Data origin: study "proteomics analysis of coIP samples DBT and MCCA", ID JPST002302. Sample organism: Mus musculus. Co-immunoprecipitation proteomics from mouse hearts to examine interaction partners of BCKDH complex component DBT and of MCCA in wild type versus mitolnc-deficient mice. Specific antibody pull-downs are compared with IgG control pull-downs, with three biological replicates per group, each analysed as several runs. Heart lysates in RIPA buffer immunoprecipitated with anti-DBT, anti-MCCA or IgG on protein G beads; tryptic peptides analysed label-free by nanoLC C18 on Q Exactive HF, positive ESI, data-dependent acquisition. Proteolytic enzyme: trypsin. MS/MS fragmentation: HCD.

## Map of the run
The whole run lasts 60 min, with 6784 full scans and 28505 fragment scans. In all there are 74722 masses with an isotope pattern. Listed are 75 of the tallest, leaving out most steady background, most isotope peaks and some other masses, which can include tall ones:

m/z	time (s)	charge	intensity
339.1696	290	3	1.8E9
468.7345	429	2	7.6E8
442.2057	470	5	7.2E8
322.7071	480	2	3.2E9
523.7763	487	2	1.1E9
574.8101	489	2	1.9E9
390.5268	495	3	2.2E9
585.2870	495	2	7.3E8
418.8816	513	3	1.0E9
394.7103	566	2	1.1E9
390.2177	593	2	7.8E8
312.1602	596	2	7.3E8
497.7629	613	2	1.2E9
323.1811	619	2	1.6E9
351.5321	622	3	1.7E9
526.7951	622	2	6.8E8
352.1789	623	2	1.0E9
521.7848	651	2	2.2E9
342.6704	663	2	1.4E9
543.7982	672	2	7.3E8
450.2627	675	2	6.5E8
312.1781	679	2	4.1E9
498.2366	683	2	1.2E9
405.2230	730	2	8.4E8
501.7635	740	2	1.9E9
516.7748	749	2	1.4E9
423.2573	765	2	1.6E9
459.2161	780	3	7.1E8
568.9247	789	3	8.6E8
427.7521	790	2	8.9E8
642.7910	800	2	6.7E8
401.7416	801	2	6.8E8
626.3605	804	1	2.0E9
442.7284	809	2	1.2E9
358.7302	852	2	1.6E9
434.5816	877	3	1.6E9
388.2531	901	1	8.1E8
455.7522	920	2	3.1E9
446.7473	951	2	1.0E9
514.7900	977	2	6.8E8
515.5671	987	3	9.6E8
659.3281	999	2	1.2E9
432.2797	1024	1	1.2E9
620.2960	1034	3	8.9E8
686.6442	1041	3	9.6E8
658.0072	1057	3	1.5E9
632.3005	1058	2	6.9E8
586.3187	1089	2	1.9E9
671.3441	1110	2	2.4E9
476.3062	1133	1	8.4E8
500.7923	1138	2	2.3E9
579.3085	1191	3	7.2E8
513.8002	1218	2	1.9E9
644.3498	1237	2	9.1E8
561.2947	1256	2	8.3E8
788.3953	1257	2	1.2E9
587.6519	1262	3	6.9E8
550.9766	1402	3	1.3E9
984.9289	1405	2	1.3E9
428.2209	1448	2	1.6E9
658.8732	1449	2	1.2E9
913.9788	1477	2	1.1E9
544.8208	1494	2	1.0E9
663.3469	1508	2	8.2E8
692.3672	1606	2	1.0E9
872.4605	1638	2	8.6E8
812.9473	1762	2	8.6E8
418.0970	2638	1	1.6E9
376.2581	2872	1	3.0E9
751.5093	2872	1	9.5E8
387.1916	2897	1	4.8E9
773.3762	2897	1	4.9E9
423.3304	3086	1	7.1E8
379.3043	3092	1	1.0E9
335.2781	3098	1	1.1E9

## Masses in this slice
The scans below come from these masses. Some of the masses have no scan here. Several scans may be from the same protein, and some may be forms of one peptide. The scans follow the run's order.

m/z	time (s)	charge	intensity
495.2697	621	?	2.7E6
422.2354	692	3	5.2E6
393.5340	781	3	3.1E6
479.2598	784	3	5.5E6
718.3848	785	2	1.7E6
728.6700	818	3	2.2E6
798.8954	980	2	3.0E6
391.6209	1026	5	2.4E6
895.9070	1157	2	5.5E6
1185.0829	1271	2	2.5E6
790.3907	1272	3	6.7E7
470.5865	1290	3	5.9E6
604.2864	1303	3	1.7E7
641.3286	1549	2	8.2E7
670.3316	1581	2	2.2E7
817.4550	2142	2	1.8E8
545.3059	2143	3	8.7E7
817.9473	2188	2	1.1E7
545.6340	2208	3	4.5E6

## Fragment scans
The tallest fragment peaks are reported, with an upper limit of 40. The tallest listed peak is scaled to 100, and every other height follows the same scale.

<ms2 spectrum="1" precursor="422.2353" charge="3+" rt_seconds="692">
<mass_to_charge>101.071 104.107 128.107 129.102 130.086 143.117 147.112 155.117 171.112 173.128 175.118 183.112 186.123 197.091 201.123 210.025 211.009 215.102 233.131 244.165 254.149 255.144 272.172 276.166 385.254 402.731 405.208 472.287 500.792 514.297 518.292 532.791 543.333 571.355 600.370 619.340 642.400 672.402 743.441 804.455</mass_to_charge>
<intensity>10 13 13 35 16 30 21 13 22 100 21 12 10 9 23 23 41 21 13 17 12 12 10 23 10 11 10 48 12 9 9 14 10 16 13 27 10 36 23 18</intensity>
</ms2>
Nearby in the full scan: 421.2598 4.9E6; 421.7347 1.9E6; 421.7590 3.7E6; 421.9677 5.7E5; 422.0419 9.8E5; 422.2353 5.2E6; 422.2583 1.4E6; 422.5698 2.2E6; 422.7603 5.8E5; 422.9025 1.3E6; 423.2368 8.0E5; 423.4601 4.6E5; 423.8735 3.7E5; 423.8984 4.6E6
Possible peptides:
  TVM(+15.99)IK(+57.02)TIETR 0.90
Ion assignments: a2 173.128, y1 175.118, b2-H2O 183.112, b2 201.123, y2 276.166, y6(2+) 402.731, y3 405.208, y8-CH4SO(2+) 500.792, y4 518.292, y8(2+) 532.791, y5 619.340, y6 804.455

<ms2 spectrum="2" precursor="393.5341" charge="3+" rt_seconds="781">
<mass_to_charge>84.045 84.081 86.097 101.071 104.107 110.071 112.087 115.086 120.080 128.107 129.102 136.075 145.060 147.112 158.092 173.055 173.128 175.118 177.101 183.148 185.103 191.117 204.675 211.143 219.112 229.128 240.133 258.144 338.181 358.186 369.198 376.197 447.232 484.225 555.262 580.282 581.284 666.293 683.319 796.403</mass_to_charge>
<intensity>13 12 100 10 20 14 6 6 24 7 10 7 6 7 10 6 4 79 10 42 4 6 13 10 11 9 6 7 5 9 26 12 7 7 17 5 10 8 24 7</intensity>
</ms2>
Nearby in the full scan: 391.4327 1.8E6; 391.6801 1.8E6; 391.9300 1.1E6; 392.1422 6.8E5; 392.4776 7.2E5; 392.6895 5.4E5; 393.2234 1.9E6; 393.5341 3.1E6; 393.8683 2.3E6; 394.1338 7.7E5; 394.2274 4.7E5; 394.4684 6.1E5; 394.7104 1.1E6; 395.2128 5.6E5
Possible peptides:
  N(+0.98)GLPIQADGHR 0.95
Ion assignments: imm. Q-NH3 84.045, imm. L/I 86.097, imm. Q 101.071, imm. H 110.071, imm. R-NH3 112.087, a2 145.060, y1-NH3 158.092, b2 173.055, y1 175.118, LP-CO internal 183.148, y3(2+) 185.103, LP internal 211.143, a3 258.144, y3 369.198, y8(2+) 447.232, y4 484.225, y5 555.262, y6-NH3 666.293, y6 683.319, y7 796.403

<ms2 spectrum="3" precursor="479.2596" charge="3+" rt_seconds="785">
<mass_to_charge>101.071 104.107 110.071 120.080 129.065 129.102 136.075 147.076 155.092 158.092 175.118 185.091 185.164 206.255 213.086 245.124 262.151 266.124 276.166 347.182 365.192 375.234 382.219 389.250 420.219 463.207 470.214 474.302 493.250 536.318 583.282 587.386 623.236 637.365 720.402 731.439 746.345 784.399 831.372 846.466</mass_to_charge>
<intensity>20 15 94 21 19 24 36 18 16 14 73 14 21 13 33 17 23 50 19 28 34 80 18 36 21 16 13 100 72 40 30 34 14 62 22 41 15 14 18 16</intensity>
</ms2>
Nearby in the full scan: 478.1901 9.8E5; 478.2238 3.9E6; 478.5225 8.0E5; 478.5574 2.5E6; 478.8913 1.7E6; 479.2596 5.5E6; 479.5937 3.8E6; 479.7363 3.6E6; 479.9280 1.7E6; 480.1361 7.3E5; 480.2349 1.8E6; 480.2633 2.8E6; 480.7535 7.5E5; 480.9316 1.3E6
Possible peptides:
  HQVQPDGSLVISR 0.99
Ion assignments: imm. Q 101.071, imm. H 110.071, y1-NH3 158.092, y1 175.118, PD-CO internal 185.091, PD internal 213.086, y2-NH3 245.124, y2 262.151, b2 266.124, b3-H2O 347.182, b3 365.192, y3 375.234, y4 474.302, b4 493.250, y5 587.386, y7 731.439, b8-H2O 831.372, y8 846.466

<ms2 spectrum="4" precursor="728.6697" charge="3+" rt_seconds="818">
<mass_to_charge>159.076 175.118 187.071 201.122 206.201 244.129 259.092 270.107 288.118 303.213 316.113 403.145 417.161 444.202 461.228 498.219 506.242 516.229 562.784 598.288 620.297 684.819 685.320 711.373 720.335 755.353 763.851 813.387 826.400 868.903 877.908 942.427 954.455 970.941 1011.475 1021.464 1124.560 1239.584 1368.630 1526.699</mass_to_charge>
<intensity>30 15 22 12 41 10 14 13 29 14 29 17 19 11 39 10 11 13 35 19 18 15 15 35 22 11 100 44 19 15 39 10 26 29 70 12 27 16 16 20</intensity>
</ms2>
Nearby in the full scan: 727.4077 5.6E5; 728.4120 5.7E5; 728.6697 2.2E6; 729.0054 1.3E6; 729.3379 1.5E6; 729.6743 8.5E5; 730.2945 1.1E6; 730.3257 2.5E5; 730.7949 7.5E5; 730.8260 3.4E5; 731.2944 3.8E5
Possible peptides: unknown

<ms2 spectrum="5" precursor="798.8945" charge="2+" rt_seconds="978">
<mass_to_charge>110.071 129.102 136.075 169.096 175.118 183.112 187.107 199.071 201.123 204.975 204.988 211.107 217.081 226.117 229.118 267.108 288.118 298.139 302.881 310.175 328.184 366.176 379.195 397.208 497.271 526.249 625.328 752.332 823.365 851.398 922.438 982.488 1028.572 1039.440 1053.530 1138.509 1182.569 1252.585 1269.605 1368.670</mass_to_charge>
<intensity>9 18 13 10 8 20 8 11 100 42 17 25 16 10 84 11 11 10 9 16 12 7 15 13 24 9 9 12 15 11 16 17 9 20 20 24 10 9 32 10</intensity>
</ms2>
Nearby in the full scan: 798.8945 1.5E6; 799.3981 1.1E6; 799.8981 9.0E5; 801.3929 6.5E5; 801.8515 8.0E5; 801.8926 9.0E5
Possible peptides:
  EVVSEATQQQHEVL 0.99
Ion assignments: imm. H 110.071, VS-H2O internal 169.096, VS internal 187.107, SE-H2O internal 199.071, a2 201.123, b2-H2O 211.107, SE internal 217.081, b2 229.118, HE internal 267.108, SEA internal 288.118, b3-H2O 310.175, b3 328.184, HEV internal 366.176, b4-H2O 397.208, y4 497.271, b5-H2O 526.249, y5 625.328, y8 982.488, y9 1053.530, y10 1182.569, y11-NH3 1252.585, y11 1269.605, y12 1368.670

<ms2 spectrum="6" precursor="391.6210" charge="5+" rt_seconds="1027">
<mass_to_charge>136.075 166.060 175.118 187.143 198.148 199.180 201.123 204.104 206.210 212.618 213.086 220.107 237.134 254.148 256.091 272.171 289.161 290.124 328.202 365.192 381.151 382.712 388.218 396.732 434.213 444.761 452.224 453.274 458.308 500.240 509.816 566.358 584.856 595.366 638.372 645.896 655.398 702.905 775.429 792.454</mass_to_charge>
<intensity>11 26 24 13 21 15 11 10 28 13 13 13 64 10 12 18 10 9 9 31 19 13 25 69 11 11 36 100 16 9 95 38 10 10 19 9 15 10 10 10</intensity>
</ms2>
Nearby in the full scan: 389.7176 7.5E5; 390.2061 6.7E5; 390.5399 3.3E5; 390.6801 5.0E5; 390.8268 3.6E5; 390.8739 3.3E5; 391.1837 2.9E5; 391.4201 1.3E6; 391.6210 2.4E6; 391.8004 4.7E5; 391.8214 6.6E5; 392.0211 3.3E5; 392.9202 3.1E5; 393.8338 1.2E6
Possible peptides:
  VHQSPDGTLLIHNLRPR at M+1 0.99
Ion assignments: y1 175.118, PD internal 213.086, b2 237.134, y2 272.171, y5(2+) 328.202, b3 365.192, y6-NH3(2+) 388.218, y6(2+) 396.732, b4-H2O 434.213, y7-NH3(2+) 444.761, b4 452.224, y7(2+) 453.274, y8(2+) 509.816, y9(2+) 566.358, y5-NH3 638.372, y5 655.398, y12(2+) 702.905, y6-NH3 775.429, y6 792.454

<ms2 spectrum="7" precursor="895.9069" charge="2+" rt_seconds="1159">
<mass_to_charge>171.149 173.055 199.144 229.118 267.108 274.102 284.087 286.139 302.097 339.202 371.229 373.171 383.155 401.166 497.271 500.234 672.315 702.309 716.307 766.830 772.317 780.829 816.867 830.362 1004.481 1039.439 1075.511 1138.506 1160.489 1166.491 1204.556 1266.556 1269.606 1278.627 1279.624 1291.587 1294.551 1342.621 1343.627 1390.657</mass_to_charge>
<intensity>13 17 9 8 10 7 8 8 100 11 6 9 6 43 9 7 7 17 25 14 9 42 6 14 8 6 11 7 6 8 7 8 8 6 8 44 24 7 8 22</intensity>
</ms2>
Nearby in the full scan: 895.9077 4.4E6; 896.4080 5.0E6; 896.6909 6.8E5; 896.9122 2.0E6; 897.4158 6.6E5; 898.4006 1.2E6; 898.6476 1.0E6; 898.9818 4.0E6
Possible peptides: unassigned

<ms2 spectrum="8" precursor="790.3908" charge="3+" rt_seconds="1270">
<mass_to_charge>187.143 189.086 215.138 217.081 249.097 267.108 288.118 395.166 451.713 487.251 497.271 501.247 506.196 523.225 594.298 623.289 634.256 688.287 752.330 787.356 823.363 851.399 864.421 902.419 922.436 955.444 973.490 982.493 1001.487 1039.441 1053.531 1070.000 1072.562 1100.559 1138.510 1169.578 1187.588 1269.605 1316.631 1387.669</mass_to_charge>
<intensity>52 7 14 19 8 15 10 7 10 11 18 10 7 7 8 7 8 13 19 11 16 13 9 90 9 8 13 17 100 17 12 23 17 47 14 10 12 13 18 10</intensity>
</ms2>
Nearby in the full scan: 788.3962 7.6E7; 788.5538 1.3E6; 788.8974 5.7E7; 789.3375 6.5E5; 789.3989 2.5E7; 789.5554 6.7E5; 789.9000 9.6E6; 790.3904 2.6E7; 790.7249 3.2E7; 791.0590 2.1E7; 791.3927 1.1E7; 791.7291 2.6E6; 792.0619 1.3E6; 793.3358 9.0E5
Against scan 5, this peptide measures about 772.38 Da heavier. The peaks in common include that scan's y4, y8, y9 and y11. Moved by the same mass: scan 5's b2 to 1001.487 (b9 here), b3 to 1100.559 (b10 here).
Possible peptides:
  TIETRDGEVVSEATQQQHEVL 0.90
Ion assignments: a2 187.143, SE-CO internal 189.086, b2 215.138, SE internal 217.081, HE-H2O internal 249.097, HE internal 267.108, SEA internal 288.118, QHE internal 395.166, b8(2+) 451.713, y4 497.271, b9(2+) 501.247, QQHE internal 523.225, b11(2+) 594.298, y7-NH3 864.421, b8 902.419, a9 973.490, y8 982.493, b9 1001.487, y9 1053.531, b19(2+) 1070.000, a10 1072.562, b10 1100.559, b11-H2O 1169.578, b11 1187.588, y11 1269.605, b12 1316.631, b13 1387.669

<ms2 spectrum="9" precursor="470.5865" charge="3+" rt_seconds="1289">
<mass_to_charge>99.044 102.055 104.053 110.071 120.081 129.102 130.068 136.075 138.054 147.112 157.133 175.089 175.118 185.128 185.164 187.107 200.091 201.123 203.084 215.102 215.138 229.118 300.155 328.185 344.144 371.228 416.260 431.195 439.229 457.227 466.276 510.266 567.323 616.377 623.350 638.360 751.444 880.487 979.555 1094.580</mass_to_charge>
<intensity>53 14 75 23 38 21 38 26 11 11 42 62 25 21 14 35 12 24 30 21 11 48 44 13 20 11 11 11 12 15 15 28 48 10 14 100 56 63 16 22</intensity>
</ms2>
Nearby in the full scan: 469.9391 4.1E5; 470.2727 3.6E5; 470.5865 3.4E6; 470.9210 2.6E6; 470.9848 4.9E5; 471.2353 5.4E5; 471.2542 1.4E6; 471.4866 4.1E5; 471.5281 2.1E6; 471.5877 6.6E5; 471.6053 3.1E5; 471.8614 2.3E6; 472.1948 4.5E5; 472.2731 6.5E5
Possible peptides:
  MALDVEIATYRK 0.99
Ion assignments: imm. E 102.055, imm. M 104.053, y1-H2O 129.102, imm. Y 136.075, y1 147.112, AL-CO internal 157.133, a2 175.089, AL internal 185.128, DV-CO internal 187.107, LD-CO internal 201.123, b2 203.084, DV internal 215.102, LD internal 229.118, ALD internal 300.155, LDV internal 328.185, DVE internal 344.144, b4 431.195, LDVE internal 457.227, y3 466.276, y4 567.323, y5 638.360, y6 751.444, y7 880.487, y8 979.555, y9 1094.580

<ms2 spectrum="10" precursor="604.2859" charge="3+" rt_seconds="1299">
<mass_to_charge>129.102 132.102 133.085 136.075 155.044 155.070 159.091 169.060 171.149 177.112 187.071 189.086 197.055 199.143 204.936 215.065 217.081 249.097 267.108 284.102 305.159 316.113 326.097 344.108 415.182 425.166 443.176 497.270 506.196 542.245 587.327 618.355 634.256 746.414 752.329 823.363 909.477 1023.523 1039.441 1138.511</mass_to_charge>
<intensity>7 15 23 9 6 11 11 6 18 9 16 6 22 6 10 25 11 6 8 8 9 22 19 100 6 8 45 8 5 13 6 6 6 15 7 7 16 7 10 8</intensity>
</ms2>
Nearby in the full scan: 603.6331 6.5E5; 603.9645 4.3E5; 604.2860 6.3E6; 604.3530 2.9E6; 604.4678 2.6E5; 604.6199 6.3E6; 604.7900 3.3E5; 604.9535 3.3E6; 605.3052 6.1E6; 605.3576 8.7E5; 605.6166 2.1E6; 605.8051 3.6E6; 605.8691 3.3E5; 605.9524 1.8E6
Possible peptides:
  (+42.01)-DGEVVSEATQQQHEVL 0.40
Ion assignments: y1 132.102, VV-CO internal 171.149, a2 187.071, SE-CO internal 189.086, b2-H2O 197.055, VV internal 199.143, b2 215.065, SE internal 217.081, HE-H2O internal 249.097, HE internal 267.108, a3 316.113, b3-H2O 326.097, b3 344.108, a4 415.182, b4-H2O 425.166, b4 443.176, y4 497.270, b5 542.245

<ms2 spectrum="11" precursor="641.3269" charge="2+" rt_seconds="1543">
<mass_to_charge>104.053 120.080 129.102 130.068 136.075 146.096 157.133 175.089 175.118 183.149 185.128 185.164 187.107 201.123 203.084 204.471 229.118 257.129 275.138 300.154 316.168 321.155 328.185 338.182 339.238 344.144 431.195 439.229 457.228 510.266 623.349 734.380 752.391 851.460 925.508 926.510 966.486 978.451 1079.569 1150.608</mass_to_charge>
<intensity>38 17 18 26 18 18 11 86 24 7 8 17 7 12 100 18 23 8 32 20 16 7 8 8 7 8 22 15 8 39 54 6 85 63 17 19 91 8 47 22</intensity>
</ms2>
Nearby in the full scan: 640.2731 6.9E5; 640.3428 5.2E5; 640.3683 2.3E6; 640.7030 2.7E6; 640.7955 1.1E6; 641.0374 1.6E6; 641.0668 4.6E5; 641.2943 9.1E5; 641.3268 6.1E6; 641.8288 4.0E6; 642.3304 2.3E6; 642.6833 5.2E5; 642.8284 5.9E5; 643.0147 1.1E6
Compared with scan 9, the neutral mass is about 128.10 Da lighter. The peaks in common include scan 9's b2 and b4. Moved by the same mass: scan 9's y3 to 338.182 (y2 here), y4 to 439.229 (y3 here), y5 to 510.266 (y4 here), y6 to 623.349 (y5 here), y7 to 752.391 (y6 here).
Possible peptides:
  MALDVEIATYR 0.99
Ion assignments: imm. M 104.053, imm. Y 136.075, AL-CO internal 157.133, a2 175.089, y1 175.118, AL internal 185.128, LD-CO internal 201.123, b2 203.084, LD internal 229.118, ALD internal 300.154, b3 316.168, y2-NH3 321.155, LDV internal 328.185, y2 338.182, DVE internal 344.144, b4 431.195, y3 439.229, LDVE internal 457.228, y4 510.266, y5 623.349, y6-H2O 734.380, y6 752.391, y7 851.460, y8 966.486, y9 1079.569, y10 1150.608

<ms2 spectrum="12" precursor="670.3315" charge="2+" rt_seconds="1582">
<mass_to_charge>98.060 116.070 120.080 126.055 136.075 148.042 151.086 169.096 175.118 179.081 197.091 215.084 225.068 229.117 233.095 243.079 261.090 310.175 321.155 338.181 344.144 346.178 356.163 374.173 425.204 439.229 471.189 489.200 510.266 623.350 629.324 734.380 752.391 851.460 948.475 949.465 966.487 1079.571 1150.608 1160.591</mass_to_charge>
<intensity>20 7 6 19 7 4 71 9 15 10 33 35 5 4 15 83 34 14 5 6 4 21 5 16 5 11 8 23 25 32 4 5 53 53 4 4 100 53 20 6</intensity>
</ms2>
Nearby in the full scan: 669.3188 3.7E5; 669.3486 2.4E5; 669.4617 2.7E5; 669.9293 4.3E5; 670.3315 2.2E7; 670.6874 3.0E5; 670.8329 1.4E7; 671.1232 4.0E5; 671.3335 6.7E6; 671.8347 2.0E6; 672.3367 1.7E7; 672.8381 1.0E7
Compared with scan 11, this peptide measures about 58.01 Da heavier. The peaks in common include that scan's y3, y4, y5, y6, y7, y8, y9 and y10. Shifted by that mass: scan 11's b2 to 261.090, b3 to 374.173, b4 to 489.200.
Possible peptides:
  (+42.01)-M(+15.99)ALDVEIATYR 0.90
Ion assignments: imm. Y 136.075, y1 175.118, b2-CH4SO 197.091, LD internal 229.117, a2 233.095, b2-H2O 243.079, b2 261.090, b3-CH4SO 310.175, y2-NH3 321.155, y2 338.181, DVE internal 344.144, a3 346.178, b3-H2O 356.163, b3 374.173, b4-CH4SO 425.204, y3 439.229, b4-H2O 471.189, b4 489.200, y4 510.266, y5 623.350, y6-H2O 734.380, y6 752.391, y7 851.460, y8-H2O 948.475, y8-NH3 949.465, y8 966.487, y9 1079.571, y10 1150.608

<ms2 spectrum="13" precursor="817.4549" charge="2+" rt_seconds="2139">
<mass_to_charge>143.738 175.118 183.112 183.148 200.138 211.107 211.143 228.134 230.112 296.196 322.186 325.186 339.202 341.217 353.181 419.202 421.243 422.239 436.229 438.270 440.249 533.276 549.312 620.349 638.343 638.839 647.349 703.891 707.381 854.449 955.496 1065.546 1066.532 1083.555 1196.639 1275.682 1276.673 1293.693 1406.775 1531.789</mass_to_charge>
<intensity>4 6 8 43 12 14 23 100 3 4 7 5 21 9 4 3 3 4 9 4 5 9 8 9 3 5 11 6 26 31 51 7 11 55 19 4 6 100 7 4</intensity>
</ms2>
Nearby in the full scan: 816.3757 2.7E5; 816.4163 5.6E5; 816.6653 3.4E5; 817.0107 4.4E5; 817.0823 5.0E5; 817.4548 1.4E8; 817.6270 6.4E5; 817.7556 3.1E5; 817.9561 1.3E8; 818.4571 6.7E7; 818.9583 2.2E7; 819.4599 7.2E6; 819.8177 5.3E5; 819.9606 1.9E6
Possible peptides:
  INLPIQTFSALNFR 0.99
Ion assignments: y1 175.118, LP-CO internal 183.148, a2 200.138, b2-NH3 211.107, LP internal 211.143, b2 228.134, QT internal 230.112, y2 322.186, NLP internal 325.186, PIQ internal 339.202, b3 341.217, y3-NH3 419.202, b4-NH3 421.243, y3 436.229, b4 438.270, PIQT internal 440.249, y9-H2O(2+) 533.276, y4 549.312, y5 620.349, y11-H2O(2+) 638.343, y11-NH3(2+) 638.839, y11(2+) 647.349, y12(2+) 703.891, y6 707.381, y7 854.449, y8 955.496, y9-H2O 1065.546, y9-NH3 1066.532, y9 1083.555, y10 1196.639, y11-H2O 1275.682, y11-NH3 1276.673, y11 1293.693, y12 1406.775

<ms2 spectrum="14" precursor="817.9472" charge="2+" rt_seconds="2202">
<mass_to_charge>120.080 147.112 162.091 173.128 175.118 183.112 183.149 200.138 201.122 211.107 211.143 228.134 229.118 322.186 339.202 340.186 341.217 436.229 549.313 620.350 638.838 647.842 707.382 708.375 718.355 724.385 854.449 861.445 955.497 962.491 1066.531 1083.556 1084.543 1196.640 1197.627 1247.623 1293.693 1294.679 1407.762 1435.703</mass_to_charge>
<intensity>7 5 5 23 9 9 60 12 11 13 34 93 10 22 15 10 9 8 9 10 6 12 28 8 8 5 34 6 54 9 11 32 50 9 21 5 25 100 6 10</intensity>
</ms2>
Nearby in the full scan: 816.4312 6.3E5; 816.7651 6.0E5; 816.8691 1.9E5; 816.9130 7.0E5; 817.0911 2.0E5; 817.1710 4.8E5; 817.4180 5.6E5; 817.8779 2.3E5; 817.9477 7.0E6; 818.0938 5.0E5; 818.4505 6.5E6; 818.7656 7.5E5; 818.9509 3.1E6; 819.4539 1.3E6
Against scan 13, this peptide measures about 0.98 Da heavier. The peaks in common include that scan's y1, y2, y3, y4, y5, y6, y7 and y8. Moved by the same mass, divided by the ion's charge: that scan's y9 to 1084.543, y10 to 1197.627, y11 to 1294.679, y11(2+) to 647.842, y12 to 1407.762.
Possible peptides:
  INLPIQ(+0.98)TFSALNFR 0.95
Ion assignments: imm. F 120.080, y1 175.118, LP-CO internal 183.149, a2 200.138, b2-NH3 211.107, LP internal 211.143, b2 228.134, y2 322.186, PIQ(+0.98) internal 340.186, b3 341.217, y3 436.229, y4 549.313, y5 620.350, y11-H2O(2+) 638.838, y11(2+) 647.842, y6 707.382, y7 854.449, y8 955.497, y9-H2O 1066.531, y9 1084.543, y10 1197.627, y11 1294.679, y12 1407.762

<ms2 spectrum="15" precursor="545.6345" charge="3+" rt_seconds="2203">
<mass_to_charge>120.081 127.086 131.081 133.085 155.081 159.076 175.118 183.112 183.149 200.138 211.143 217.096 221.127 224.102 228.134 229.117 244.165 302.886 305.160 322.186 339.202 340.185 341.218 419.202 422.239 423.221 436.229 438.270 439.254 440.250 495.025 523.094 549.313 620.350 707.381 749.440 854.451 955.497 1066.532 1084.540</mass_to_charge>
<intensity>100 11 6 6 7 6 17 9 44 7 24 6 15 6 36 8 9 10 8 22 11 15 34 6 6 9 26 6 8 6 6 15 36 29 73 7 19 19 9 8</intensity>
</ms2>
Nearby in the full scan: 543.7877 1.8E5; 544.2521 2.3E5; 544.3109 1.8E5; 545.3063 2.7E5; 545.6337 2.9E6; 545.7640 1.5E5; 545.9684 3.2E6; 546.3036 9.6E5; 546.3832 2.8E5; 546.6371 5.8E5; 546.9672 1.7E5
The same neutral mass as scan 14, at another charge and at about the same time. Recurring here: that scan's y2, y3, y4, y5, y6, y7, y8 and y9.
Possible peptides:
  INLPIQ(+0.98)TFSALNFR 0.98
Ion assignments: imm. F 120.081, SA-CO internal 131.081, SA internal 159.076, y1 175.118, LP-CO internal 183.149, a2 200.138, LP internal 211.143, b2 228.134, y2-NH3 305.160, y2 322.186, PIQ(+0.98) internal 340.185, b3 341.218, y3-NH3 419.202, y3 436.229, b4 438.270, y4 549.313, y5 620.350, y6 707.381, y7 854.451, y8 955.497, y9-H2O 1066.532, y9 1084.540

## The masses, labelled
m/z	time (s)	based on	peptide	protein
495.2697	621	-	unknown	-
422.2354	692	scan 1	TVM(+15.99)IK(+57.02)TIETR	Des
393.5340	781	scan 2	N(+0.98)GLPIQADGHR	Papln
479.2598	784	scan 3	HQVQPDGSLVISR	Papln
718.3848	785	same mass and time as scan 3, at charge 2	HQVQPDGSLVISR	Papln
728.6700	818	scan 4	unknown	-
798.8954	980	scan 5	EVVSEATQQQHEVL	Des
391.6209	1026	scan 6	VHQSPDGTLLIHNLRPR at M+1	Papln
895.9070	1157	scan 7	unknown	-
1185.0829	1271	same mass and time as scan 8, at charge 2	TIETRDGEVVSEATQQQHEVL	Des
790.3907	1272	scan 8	TIETRDGEVVSEATQQQHEVL	Des
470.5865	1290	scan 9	MALDVEIATYRK	Des
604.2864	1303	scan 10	(+42.01)-DGEVVSEATQQQHEVL (only a guess)	Des, if the peptide is right
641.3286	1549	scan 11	MALDVEIATYR	Des
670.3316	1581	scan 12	(+42.01)-M(+15.99)ALDVEIATYR	Des
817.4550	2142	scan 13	INLPIQTFSALNFR	Des
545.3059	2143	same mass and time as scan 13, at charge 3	INLPIQTFSALNFR	Des
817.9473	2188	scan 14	INLPIQ(+0.98)TFSALNFR	Des
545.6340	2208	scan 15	INLPIQ(+0.98)TFSALNFR	Des

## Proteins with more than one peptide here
- Scans 1, 5, 8, 9, 11, 12, 13, 14 and 15: 6 peptides of Desmin (Des, P31001). These scans cover residues 395-406, 415-428 and 444-469 of its 469 residues. Scan 10 may belong here too.
- Scans 2, 3 and 6: 3 peptides of Papilin (Papln, Q9EPX2). These scans cover residues 1089-1101 and 1168-1195 of its 1280 residues.